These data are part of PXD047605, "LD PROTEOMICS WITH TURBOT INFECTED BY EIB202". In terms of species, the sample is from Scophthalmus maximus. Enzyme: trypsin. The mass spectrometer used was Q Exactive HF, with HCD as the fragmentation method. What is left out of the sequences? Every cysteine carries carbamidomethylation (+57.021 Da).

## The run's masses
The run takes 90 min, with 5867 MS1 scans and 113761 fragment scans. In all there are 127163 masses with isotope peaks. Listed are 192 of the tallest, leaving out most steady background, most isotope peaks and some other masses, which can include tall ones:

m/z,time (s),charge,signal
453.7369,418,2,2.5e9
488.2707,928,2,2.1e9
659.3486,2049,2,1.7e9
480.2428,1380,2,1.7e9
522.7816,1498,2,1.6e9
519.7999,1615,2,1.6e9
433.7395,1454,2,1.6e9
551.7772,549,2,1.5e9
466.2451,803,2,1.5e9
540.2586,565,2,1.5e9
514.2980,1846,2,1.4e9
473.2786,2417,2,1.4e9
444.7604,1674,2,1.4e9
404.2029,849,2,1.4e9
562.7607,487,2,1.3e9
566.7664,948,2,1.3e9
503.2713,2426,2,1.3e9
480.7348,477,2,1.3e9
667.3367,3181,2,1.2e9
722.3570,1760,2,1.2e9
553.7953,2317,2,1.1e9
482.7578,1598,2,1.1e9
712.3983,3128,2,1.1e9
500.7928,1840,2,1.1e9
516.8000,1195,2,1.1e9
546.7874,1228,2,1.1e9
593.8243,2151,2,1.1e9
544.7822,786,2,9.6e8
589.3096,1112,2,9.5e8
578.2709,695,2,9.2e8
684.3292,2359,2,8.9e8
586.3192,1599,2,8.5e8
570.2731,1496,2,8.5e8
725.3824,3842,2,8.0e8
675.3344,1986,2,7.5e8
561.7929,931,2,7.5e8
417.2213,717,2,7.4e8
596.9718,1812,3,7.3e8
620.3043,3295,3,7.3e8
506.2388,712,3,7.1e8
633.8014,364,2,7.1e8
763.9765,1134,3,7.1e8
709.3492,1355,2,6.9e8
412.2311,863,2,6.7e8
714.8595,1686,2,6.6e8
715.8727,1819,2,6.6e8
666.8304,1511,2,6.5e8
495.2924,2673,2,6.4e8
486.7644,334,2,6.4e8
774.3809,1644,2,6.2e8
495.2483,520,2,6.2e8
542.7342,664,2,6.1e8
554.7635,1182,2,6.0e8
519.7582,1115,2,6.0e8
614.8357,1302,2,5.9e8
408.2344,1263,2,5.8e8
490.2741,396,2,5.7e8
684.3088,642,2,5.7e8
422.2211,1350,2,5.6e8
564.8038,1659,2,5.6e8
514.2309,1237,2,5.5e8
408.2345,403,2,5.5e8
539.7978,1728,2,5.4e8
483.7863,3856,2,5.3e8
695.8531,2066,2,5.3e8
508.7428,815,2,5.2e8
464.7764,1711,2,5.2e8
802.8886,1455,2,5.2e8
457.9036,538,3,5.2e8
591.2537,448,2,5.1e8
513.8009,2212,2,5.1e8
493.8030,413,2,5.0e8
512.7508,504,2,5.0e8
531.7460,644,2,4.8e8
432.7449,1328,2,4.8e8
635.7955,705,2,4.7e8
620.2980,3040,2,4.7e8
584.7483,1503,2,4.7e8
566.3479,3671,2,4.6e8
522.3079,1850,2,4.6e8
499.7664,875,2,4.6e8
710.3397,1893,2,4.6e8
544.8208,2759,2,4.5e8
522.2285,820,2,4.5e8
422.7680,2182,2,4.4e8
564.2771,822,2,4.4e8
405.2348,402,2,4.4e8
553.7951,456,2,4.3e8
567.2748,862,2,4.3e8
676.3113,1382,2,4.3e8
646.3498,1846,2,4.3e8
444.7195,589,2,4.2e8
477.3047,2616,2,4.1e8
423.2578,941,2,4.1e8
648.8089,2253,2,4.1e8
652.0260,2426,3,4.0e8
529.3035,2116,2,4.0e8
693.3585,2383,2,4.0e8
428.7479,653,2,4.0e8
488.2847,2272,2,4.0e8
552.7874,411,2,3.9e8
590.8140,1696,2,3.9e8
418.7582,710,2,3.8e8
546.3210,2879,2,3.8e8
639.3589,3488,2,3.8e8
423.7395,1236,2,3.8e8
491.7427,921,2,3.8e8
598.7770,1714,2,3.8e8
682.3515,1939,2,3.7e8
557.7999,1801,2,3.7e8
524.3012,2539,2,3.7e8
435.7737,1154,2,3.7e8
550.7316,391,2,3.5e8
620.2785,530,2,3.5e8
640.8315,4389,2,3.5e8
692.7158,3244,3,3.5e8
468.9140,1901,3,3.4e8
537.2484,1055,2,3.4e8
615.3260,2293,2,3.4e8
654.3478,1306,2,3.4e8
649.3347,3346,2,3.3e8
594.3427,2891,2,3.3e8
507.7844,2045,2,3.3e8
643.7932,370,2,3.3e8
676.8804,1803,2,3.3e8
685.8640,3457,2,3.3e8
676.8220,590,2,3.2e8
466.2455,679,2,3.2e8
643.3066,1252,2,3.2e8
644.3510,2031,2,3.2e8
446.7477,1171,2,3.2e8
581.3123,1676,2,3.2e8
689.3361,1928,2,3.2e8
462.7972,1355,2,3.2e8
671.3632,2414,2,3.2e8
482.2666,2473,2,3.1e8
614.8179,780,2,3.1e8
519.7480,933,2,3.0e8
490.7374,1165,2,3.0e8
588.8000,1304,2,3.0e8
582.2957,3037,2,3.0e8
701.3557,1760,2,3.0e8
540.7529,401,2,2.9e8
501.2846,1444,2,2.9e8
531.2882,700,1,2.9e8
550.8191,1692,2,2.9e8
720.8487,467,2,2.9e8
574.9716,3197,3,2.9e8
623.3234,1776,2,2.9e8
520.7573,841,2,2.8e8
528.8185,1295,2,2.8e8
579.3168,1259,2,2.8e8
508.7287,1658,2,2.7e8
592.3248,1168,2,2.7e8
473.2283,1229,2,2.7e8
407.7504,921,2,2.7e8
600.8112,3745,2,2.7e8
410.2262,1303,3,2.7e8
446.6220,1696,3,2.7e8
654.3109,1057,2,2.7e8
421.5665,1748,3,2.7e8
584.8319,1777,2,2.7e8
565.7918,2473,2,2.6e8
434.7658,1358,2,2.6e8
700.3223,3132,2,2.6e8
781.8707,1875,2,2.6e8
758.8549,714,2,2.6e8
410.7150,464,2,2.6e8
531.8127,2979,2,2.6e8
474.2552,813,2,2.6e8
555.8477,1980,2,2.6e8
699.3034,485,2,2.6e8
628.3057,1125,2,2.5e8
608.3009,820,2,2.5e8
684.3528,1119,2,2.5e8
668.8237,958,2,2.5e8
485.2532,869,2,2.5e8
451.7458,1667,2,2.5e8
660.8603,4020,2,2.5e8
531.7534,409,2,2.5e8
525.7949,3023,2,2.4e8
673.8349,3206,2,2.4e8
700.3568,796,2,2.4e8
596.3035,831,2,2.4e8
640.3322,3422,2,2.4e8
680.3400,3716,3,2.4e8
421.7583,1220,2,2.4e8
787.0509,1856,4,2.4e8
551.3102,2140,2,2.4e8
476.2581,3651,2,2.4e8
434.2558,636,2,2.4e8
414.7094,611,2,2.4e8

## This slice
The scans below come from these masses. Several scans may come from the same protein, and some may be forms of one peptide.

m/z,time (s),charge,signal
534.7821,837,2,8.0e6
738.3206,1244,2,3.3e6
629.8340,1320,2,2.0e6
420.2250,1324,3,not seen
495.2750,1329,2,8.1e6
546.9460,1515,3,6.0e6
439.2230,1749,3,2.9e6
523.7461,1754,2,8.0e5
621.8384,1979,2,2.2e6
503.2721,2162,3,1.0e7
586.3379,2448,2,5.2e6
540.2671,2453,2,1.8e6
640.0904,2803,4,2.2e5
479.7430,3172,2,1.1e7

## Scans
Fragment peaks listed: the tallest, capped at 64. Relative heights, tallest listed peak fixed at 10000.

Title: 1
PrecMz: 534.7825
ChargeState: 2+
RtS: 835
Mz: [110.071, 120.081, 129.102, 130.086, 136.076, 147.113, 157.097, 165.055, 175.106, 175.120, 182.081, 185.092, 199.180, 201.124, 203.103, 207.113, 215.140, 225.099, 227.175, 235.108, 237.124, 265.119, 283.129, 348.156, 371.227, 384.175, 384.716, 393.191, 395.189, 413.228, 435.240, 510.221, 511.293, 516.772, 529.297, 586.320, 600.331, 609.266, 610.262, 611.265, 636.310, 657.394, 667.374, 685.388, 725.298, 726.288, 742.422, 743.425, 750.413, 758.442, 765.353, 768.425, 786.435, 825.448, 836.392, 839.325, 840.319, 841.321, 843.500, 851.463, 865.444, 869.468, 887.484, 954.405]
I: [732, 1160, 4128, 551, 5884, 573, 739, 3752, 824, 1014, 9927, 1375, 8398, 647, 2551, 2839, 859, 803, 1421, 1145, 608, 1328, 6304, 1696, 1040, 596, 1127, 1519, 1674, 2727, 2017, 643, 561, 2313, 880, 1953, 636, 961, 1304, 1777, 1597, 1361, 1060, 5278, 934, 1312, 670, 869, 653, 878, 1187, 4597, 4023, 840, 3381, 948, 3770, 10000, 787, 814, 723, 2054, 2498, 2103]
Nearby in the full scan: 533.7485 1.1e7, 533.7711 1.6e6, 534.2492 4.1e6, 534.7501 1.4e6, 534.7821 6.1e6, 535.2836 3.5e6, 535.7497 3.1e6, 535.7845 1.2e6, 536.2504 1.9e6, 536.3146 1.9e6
Sequences that fit:
1. KLEGTGVTTY - 99%
Ion assignments:
mz,ion
182.08,y1
283.13,y2
384.18,y3
371.23,b3
529.30,b5
586.32,b6
685.39,b7
786.44,b8
887.48,b9
265.12,y2-H2O
667.37,b7-H2O
768.43,b8-H2O
384.72,b8-H2O(2+)
869.47,b9-H2O
435.24,b9-H2O(2+)
657.39,a7
758.44,a8
136.08,imm. Y

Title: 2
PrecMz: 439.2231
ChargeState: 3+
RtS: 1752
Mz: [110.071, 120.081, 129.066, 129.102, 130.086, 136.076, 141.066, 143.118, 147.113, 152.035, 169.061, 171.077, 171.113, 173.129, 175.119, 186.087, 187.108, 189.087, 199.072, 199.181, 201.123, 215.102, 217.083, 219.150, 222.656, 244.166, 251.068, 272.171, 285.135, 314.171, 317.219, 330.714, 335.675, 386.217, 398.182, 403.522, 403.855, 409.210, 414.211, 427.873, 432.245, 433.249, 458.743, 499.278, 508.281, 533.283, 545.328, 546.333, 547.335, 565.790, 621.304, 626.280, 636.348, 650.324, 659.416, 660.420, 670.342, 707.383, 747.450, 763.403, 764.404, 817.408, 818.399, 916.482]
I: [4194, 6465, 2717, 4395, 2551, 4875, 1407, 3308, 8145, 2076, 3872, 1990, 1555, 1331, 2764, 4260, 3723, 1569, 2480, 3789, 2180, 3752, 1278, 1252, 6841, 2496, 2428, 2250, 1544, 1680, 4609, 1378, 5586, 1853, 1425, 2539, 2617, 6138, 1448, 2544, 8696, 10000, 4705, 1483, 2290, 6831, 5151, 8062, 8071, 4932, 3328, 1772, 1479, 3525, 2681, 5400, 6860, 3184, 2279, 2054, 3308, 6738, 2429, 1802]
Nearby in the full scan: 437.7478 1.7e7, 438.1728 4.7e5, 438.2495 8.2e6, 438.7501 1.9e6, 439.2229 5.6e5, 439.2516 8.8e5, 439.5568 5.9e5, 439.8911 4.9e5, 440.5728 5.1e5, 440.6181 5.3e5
Sequences that fit:
1. GQDVVFHFNPR - 99%
Ion assignments:
mz,ion
175.12,y1
272.17,y2
386.22,y3
533.28,y4
670.34,y5
335.68,y5(2+)
817.41,y6
409.21,y6(2+)
916.48,y7
458.74,y7(2+)
508.28,y8(2+)
565.79,y9(2+)
186.09,b2
621.30,y10-NH3(2+)
169.06,b2-NH3
314.17,int DVV
110.07,imm. H
120.08,imm. F

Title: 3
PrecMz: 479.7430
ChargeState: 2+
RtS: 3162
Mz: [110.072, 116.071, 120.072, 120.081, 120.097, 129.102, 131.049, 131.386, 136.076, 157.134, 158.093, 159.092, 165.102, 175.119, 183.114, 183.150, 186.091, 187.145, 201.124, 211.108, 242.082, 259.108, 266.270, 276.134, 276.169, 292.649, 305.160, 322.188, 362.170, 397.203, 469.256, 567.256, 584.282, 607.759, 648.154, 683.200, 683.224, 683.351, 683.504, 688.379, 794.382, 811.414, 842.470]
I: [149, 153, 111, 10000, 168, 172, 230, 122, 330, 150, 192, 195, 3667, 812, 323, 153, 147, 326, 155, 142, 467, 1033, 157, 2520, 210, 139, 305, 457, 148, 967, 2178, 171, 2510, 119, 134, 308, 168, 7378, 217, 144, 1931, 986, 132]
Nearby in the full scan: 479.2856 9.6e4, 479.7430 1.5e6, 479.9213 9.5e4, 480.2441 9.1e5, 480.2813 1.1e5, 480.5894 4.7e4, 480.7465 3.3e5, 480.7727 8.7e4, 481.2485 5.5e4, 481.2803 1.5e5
Sequences that fit:
1. FQVDFFR - 99%
Ion assignments:
mz,ion
175.12,y1
322.19,y2
469.26,y3
584.28,y4
683.35,y5
811.41,y6
276.13,b2
158.09,y1-NH3
305.16,y2-NH3
567.26,y4-NH3
794.38,y6-NH3
397.20,y6-H2O(2+)
259.11,b2-NH3
362.17,int VDF
120.08,imm. F

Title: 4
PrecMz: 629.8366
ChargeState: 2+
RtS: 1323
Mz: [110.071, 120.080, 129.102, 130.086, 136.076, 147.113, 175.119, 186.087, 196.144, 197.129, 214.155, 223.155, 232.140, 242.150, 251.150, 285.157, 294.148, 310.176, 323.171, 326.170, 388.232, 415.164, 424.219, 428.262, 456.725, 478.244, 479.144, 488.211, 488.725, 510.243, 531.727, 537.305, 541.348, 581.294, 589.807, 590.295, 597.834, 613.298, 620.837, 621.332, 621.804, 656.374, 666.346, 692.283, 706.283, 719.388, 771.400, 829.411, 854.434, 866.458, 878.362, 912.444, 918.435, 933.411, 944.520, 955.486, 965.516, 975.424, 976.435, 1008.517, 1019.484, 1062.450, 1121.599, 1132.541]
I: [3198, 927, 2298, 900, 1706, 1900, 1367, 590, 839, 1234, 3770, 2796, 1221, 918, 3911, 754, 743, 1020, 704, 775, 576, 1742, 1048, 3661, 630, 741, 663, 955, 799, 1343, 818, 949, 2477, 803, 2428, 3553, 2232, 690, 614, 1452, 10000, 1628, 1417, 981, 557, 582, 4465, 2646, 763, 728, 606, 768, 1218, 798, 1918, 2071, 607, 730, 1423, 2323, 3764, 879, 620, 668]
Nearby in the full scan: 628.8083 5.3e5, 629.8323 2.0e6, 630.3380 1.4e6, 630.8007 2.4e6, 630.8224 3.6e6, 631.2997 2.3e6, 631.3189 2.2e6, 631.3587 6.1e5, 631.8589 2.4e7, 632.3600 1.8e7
Sequences that fit:
1. HLSGPVQFVM(+15.99)K - 99%
Ion assignments:
mz,ion
147.11,y1
294.15,y2
1008.52,y9
1121.60,y10
251.15,b2
719.39,b7
866.46,b8
965.52,b9
129.10,y1-H2O
130.09,y1-NH3
424.22,y7-NH3(2+)
944.52,y9-CH4SO
223.16,a2
597.83,precursor-CH4SO(2+)
620.84,precursor-H2O(2+)
110.07,imm. H
120.08,imm. F
Probably mixed in: QGVM(+15.99)YEINYK (2+, m/z 630.80): b2 186.09, b3 285.16, y2 310.18, y4 537.31, y5 666.35, y6 829.41, y9 1132.54

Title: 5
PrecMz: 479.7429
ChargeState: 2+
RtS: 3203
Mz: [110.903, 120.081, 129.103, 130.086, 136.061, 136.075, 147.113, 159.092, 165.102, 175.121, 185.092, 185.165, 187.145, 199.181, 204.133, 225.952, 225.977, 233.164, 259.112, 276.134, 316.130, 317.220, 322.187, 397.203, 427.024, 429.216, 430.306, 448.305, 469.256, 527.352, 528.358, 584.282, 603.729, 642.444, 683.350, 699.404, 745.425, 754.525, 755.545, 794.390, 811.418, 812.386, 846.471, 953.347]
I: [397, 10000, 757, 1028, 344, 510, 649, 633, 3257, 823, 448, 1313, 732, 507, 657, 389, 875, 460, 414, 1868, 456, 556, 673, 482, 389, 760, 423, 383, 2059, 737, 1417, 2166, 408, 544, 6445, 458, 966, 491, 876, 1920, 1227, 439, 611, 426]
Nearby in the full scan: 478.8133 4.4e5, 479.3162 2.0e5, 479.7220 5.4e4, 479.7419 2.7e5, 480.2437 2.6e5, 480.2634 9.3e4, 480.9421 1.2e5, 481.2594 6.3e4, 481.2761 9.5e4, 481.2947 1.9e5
The same precursor as scan 3. Shared peaks include that scan's b2, y1, y2, y3, y4, y5 and y6.
Sequences that fit:
1. FQVDFFR - 99%
Ion assignments:
mz,ion
175.12,y1
322.19,y2
469.26,y3
584.28,y4
683.35,y5
811.42,y6
276.13,b2
794.39,y6-NH3
397.20,y6-H2O(2+)
259.11,b2-NH3
120.08,imm. F

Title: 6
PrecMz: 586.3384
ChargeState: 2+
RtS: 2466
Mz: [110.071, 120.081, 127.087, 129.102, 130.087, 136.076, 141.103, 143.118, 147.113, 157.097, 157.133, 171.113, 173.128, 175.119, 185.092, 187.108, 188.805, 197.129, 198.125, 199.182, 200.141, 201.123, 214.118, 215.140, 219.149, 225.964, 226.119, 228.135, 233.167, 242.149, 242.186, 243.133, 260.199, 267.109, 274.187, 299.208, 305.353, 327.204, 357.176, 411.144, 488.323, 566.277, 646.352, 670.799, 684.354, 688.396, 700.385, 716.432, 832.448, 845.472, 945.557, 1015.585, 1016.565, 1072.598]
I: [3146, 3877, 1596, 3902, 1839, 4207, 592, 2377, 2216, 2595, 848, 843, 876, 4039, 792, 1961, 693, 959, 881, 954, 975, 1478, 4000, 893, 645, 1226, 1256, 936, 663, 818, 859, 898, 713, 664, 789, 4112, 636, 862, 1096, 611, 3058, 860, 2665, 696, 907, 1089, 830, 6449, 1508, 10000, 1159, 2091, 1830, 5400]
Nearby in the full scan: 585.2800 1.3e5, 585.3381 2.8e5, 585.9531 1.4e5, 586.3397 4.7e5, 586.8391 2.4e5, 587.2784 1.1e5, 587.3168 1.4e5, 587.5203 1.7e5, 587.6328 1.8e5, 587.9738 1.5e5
Sequences that fit:
1. VGGLEEVTLVR - 99%
Ion assignments:
mz,ion
175.12,y1
274.19,y2
488.32,y4
716.43,y6
845.47,y7
1015.59,y9
1072.60,y10
157.10,b2
214.12,b3
327.20,b4
684.35,b7
129.10,a2
299.21,a4
143.12,int GL-CO
171.11,int GL
173.13,int VT-CO
197.13,int TL-H2O
201.12,int VT
215.14,int TL
228.14,int GGL
243.13,int LE
357.18,int GGLE

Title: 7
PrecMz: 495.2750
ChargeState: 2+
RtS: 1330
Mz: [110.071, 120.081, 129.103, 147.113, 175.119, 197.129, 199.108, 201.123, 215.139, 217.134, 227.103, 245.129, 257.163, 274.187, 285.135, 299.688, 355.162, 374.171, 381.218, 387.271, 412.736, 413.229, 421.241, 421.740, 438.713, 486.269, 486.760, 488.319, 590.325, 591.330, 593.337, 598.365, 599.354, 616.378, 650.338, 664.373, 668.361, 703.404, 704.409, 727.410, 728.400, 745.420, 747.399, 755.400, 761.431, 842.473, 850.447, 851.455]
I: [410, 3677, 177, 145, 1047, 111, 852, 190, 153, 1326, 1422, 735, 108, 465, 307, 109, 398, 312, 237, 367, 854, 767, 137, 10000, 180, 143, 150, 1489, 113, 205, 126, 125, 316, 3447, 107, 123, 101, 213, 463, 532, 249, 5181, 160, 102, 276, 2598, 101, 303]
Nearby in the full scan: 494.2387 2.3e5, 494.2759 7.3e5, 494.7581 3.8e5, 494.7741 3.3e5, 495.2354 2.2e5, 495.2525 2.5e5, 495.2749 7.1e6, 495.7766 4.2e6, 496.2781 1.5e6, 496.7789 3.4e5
Sequences that fit:
1. FPEQTIVR - 99%
Ion assignments:
mz,ion
175.12,y1
274.19,y2
387.27,y3
488.32,y4
616.38,y5
745.42,y6
842.47,y7
421.74,y7(2+)
245.13,b2
374.17,b3
257.16,y2-NH3
598.37,y5-H2O
599.35,y5-NH3
299.69,y5-H2O(2+)
727.41,y6-H2O
728.40,y6-NH3
412.74,y7-H2O(2+)
413.23,y7-NH3(2+)
217.13,a2
486.27,precursor-H2O(2+)
486.76,precursor-NH3(2+)
197.13,int TI-H2O
199.11,int PE-CO
215.14,int TI
227.10,int PE
355.16,int PEQ
668.36,int PEQTIV
120.08,imm. F

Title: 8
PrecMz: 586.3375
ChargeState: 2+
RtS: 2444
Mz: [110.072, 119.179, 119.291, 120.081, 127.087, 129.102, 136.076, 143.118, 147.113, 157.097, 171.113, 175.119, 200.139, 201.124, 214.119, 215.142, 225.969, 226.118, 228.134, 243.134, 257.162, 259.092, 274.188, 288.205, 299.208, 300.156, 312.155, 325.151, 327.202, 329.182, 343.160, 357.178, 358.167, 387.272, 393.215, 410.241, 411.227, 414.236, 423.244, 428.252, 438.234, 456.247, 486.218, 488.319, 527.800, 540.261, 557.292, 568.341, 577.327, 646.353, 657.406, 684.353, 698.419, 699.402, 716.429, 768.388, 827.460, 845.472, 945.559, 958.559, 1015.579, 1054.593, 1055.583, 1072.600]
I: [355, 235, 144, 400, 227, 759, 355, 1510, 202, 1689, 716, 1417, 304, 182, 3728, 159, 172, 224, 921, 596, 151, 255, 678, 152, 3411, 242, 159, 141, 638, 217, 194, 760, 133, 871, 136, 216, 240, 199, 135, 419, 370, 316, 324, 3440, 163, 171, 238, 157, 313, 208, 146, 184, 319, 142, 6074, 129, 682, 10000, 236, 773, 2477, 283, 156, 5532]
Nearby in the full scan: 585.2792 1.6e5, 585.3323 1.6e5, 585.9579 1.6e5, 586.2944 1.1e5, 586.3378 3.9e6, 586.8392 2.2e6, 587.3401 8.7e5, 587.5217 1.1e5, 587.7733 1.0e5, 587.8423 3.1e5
Same precursor as scan 6 and at about the same time. Recurring here: that scan's b7, y1, y2, y4, y6, y7, y9 and y10.
Sequences that fit:
1. VGGLEEVTLVR - 99%
Ion assignments:
mz,ion
175.12,y1
274.19,y2
387.27,y3
488.32,y4
716.43,y6
845.47,y7
423.24,y7(2+)
958.56,y8
1015.58,y9
1072.60,y10
157.10,b2
214.12,b3
327.20,b4
456.25,b5
684.35,b7
257.16,y2-NH3
698.42,y6-H2O
699.40,y6-NH3
827.46,y7-H2O
414.24,y7-H2O(2+)
1054.59,y10-H2O
1055.58,y10-NH3
527.80,y10-H2O(2+)
438.23,b5-H2O
129.10,a2
299.21,a4
428.25,a5
577.33,precursor-H2O(2+)
143.12,int GL-CO
171.11,int GL
201.12,int VT
228.13,int GGL
243.13,int LE
259.09,int EE
300.16,int GLE
357.18,int GGLE

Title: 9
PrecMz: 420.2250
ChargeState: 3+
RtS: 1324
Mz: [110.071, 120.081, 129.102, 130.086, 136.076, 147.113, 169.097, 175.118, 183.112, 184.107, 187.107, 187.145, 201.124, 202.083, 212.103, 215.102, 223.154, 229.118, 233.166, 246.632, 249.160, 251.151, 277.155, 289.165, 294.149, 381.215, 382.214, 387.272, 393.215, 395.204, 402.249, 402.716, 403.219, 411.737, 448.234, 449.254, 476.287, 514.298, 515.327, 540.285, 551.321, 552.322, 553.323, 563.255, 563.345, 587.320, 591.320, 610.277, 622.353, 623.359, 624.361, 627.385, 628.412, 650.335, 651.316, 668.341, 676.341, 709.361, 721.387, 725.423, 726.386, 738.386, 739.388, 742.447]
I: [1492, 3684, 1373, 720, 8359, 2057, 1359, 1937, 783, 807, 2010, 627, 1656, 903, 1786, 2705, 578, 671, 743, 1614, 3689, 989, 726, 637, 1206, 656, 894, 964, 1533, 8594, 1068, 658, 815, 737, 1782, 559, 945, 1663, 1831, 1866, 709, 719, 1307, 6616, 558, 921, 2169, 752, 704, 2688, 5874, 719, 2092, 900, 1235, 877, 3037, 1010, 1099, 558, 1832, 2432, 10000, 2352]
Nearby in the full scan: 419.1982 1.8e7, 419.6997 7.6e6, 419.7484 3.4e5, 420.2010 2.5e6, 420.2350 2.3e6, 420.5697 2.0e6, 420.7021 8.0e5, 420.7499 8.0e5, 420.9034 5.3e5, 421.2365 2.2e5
The same neutral mass as scan 4, at another charge and at about the same time. The peaks in common include scan 4's b2, y1 and y2.
Sequences that fit:
1. HLSGPVQFVM(+15.99)K - 99%
Ion assignments:
mz,ion
147.11,y1
294.15,y2
393.22,y3
540.29,y4
668.34,y5
251.15,b2
395.20,b4
246.63,b5(2+)
591.32,b6
129.10,y1-H2O
130.09,y1-NH3
476.29,y4-CH4SO
651.32,y5-NH3
223.15,a2
110.07,imm. H
120.08,imm. F

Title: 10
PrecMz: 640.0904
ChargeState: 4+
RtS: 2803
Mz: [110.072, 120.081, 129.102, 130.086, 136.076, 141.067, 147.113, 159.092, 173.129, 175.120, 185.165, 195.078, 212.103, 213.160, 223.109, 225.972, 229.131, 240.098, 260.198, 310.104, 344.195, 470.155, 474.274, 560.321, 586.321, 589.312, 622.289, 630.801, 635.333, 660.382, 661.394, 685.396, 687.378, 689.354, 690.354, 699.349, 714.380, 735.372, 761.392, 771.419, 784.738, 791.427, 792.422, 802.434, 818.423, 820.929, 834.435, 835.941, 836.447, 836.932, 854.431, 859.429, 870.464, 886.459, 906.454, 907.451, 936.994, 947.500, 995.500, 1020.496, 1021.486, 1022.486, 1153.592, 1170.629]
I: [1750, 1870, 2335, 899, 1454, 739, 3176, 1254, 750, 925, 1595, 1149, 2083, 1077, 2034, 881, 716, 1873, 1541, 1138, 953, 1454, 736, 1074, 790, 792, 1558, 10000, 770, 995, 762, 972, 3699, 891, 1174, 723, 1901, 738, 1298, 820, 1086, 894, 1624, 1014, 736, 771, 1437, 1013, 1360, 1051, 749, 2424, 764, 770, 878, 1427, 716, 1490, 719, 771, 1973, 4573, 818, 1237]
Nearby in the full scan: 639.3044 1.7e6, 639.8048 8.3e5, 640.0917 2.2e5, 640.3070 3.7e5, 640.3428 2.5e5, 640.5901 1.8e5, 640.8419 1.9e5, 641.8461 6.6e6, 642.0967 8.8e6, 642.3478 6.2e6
Sequences that fit:
1. KLEGTGVTTYSLHPGVVQTDLWR - 98%
Ion assignments:
mz,ion
175.12,y1
474.27,y3
589.31,y4
690.35,y5
818.42,y6
1170.63,y10
835.94,y14(2+)
886.46,y15(2+)
936.99,y16(2+)
586.32,b6
685.40,b7
820.93,b16(2+)
870.46,b17(2+)
229.13,y3-NH3(2+)
1153.59,y10-NH3
110.07,imm. H
136.08,imm. Y
159.09,imm. W
836.45,y14(2+)+i

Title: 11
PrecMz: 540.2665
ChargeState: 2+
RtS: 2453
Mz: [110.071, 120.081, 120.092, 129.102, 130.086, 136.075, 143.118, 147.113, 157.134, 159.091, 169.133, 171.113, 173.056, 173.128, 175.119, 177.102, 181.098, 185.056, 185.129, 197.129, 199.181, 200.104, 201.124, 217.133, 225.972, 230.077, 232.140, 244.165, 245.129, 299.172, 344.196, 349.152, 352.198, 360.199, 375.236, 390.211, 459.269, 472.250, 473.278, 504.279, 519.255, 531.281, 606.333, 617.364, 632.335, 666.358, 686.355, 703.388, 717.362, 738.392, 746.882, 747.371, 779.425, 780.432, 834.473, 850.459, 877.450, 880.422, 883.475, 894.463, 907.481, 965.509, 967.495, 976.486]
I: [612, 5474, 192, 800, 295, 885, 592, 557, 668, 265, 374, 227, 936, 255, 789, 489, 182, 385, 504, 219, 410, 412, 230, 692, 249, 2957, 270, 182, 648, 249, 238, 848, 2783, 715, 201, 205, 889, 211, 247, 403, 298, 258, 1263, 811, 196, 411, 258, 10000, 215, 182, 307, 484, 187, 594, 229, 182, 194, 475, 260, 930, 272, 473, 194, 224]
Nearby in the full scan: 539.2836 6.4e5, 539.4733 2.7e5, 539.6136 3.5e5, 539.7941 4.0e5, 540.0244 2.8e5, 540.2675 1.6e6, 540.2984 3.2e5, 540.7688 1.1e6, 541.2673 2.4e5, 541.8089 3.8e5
Sequences that fit:
1. DGGFPFVQGR - 99%
Ion assignments:
mz,ion
175.12,y1
232.14,y2
360.20,y3
459.27,y4
606.33,y5
703.39,y6
352.20,y6(2+)
850.46,y7
907.48,y8
173.06,b2
230.08,b3
217.13,int FP-CO
245.13,int FP
344.20,int PFV
120.08,imm. F
Probably mixed in: LANYLETVR (2+, m/z 539.80): b2 185.13, b3 299.17, y3 375.24, y4 504.28, y5 617.36, y7 894.46, y8 965.51

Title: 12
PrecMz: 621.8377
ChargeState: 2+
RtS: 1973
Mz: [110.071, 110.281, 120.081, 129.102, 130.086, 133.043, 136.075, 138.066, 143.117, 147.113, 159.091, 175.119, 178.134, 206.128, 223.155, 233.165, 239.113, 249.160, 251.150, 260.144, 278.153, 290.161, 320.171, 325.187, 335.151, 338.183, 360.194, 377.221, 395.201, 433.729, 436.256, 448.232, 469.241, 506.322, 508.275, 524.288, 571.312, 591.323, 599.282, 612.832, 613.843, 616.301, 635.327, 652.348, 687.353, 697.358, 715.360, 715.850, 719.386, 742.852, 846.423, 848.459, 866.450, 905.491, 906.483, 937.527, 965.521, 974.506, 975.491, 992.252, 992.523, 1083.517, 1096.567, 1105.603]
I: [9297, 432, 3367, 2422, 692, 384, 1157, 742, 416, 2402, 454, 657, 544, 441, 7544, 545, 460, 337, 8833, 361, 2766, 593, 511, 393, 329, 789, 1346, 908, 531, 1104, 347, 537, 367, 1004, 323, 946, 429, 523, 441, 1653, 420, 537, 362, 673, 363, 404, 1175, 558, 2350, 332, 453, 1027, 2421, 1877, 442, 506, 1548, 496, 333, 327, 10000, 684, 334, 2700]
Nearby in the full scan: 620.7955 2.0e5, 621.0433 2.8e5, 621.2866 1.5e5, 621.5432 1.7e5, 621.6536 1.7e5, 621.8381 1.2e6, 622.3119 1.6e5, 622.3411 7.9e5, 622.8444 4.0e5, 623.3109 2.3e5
Against scan 9, this peptide measures about 15.99 Da lighter. Recurring here: that scan's b2, b4, b6 and y1. Shifted by that mass: scan 9's y2 to 278.15, y3 to 377.22, y4 to 524.29, y5 to 652.35.
Sequences that fit:
1. HLSGPVQFVMK - 99%
Ion assignments:
mz,ion
147.11,y1
278.15,y2
377.22,y3
524.29,y4
652.35,y5
848.46,y7
905.49,y8
992.52,y9
1105.60,y10
251.15,b2
338.18,b3
395.20,b4
591.32,b6
719.39,b7
360.19,b7(2+)
866.45,b8
433.73,b8(2+)
965.52,b9
1096.57,b10
129.10,y1-H2O
130.09,y1-NH3
260.14,y2-H2O
635.33,y5-NH3
974.51,y9-H2O
975.49,y9-NH3
320.17,b3-H2O
223.16,a2
937.53,a9
612.83,precursor-H2O(2+)
325.19,int PVQ
110.07,imm. H
120.08,imm. F

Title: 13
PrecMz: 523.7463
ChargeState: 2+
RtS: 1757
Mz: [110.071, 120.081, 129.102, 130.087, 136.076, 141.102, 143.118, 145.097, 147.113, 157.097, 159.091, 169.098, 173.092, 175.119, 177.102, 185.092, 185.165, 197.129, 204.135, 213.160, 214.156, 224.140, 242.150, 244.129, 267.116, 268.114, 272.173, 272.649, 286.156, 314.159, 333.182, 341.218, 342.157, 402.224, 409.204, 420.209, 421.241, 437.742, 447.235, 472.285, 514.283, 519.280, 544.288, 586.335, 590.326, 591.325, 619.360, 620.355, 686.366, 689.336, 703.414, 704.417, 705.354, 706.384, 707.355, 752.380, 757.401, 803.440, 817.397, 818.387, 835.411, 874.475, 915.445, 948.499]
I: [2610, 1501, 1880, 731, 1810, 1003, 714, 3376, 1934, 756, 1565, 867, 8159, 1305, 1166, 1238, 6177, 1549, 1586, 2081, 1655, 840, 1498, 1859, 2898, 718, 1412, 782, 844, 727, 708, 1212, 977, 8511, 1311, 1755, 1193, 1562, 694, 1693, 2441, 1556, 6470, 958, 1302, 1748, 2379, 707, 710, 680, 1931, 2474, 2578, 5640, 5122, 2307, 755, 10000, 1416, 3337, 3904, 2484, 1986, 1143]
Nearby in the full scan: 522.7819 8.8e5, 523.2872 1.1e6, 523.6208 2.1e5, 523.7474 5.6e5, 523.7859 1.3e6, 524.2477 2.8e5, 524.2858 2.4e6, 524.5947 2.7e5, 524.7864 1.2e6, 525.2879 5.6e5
Sequences that fit: unassigned

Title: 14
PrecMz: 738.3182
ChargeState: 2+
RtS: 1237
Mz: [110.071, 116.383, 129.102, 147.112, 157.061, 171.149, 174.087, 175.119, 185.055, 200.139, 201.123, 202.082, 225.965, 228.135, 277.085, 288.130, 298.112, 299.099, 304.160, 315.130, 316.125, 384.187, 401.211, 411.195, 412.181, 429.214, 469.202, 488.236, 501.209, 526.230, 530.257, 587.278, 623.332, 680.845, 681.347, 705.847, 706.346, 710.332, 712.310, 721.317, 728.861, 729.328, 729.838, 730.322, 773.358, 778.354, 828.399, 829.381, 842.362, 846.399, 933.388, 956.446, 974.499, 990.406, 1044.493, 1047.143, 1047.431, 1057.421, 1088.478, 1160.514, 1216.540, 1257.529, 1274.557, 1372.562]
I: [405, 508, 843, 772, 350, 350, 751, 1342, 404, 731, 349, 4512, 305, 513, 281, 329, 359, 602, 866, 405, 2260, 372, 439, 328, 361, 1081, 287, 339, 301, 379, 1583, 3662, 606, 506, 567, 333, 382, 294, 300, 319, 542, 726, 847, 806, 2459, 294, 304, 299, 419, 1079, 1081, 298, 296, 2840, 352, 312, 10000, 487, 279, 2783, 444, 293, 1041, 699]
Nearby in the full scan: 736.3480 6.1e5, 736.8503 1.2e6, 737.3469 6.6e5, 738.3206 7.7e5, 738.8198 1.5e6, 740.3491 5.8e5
Sequences that fit:
1. NSNLGGCWGPEER - 99%
Ion assignments:
mz,ion
175.12,y1
304.16,y2
530.26,y4
587.28,y5
773.36,y6
933.39,y7
990.41,y8
1047.43,y9
1160.51,y10
1274.56,y11
202.08,b2
316.13,b3
1257.53,y11-NH3
185.06,b2-NH3
298.11,b3-H2O
299.10,b3-NH3
411.20,b4-H2O
412.18,b4-NH3
469.20,b5-NH3
526.23,b6-NH3
174.09,a2
288.13,a3
200.14,int NL-CO
228.14,int NL

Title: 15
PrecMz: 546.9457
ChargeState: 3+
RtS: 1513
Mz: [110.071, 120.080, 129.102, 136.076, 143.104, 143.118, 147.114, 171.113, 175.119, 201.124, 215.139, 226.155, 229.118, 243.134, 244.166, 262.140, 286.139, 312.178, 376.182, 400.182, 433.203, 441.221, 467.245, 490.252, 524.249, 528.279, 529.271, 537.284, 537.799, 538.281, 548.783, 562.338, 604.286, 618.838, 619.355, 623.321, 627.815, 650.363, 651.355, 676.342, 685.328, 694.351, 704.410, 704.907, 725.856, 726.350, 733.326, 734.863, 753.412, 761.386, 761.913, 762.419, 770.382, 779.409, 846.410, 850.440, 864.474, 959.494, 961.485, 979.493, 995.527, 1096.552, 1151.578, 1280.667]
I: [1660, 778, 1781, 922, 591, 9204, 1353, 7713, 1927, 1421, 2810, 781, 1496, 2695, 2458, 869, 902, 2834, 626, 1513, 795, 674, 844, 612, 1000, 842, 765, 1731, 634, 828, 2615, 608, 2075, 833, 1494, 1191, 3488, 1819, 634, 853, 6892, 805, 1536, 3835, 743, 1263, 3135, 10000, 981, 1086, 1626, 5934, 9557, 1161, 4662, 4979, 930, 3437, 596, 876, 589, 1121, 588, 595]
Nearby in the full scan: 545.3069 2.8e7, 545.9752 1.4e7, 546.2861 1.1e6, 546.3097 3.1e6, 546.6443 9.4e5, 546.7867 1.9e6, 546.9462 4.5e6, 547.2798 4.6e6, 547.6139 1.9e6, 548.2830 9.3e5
Sequences that fit:
1. VAVDGTHLLEYEHR - 99%
Ion assignments:
mz,ion
175.12,y1
312.18,y2
441.22,y3
604.29,y4
733.33,y5
846.41,y6
959.49,y7
1096.55,y8
548.78,y8(2+)
627.82,y10(2+)
685.33,y11(2+)
734.86,y12(2+)
770.38,y13(2+)
171.11,b2
725.86,y12-H2O(2+)
726.35,y12-NH3(2+)
143.12,a2
215.14,int LE-CO
243.13,int LE
286.14,int AVD
110.07,imm. H
136.08,imm. Y

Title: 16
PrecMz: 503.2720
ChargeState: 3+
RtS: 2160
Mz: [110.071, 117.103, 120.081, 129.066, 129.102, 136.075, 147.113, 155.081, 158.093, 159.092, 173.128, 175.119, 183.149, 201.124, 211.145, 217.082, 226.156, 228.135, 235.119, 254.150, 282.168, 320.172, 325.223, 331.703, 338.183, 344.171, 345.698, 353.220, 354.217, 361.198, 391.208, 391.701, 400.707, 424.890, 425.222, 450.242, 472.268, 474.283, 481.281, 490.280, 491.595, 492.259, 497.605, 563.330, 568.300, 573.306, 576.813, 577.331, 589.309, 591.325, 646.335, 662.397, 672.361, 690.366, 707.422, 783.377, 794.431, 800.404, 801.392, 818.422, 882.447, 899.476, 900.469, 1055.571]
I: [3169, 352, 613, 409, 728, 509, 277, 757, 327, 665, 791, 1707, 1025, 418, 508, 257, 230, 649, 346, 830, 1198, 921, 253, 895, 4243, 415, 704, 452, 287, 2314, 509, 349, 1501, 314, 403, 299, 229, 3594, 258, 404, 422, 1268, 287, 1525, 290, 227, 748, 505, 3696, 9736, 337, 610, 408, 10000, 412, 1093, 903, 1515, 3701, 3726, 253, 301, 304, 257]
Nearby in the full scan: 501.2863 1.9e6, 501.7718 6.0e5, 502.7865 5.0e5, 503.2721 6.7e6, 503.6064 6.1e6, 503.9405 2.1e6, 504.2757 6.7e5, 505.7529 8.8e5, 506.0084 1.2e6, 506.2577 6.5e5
Relative to scan 10, this peptide measures about 1049.54 Da lighter. The peaks in common include that scan's y1, y3, y4, y5 and y6. Shifted by that mass, divided by the ion's charge: scan 10's b17(2+) to 345.70 (b7(2+) here).
Sequences that fit:
1. SLHPGVVQTDLWR - 99%
Ion assignments:
mz,ion
175.12,y1
361.20,y2
474.28,y3
589.31,y4
690.37,y5
818.42,y6
201.12,b2
338.18,b3
492.26,b5
591.33,b6
345.70,b7(2+)
158.09,y1-NH3
344.17,y2-NH3
800.40,y6-H2O
801.39,y6-NH3
400.71,y6-H2O(2+)
899.48,y7-H2O
900.47,y7-NH3
450.24,y7-H2O(2+)
1055.57,y9-H2O
576.81,y10-H2O(2+)
320.17,b3-H2O
173.13,a2
563.33,a6
155.08,int PG
217.08,int TD
228.14,int VQ
235.12,int HP
254.15,int PGV
353.22,int PGVV
391.21,int HPGV
481.28,int PGVVQ
110.07,imm. H
159.09,imm. W

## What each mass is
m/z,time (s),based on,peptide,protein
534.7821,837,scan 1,KLEGTGVTTY,rdh12l
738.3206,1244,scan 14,NSNLGGCWGPEER,lgals3a
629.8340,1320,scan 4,HLSGPVQFVM(+15.99)K,rdh12l
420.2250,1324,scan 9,HLSGPVQFVM(+15.99)K,rdh12l
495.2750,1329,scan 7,FPEQTIVR,lgals3a
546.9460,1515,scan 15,VAVDGTHLLEYEHR,lgals3a
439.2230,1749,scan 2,GQDVVFHFNPR,lgals3a
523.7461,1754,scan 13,unknown,-
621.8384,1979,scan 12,HLSGPVQFVMK,rdh12l
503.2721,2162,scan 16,SLHPGVVQTDLWR,rdh12l
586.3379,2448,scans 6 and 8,VGGLEEVTLVR,lgals3a
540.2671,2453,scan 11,DGGFPFVQGR,lgals3a
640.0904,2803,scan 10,KLEGTGVTTYSLHPGVVQTDLWR,rdh12l
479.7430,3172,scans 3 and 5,FQVDFFR,lgals3a

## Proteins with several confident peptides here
- Scans 1, 4, 9, 10, 12 and 16: 4 peptides of Retinol dehydrogenase 12, like (rdh12l, A0A8D3CSR6). These scans cover residues 259-292 of its 359 residues.
- Scans 2, 3, 5, 6, 7, 8, 11, 14 and 15: 7 peptides of Galectin (lgals3a, A0A8D3AGJ4). These scans cover residues 341-389 and 404-428 of its 443 residues.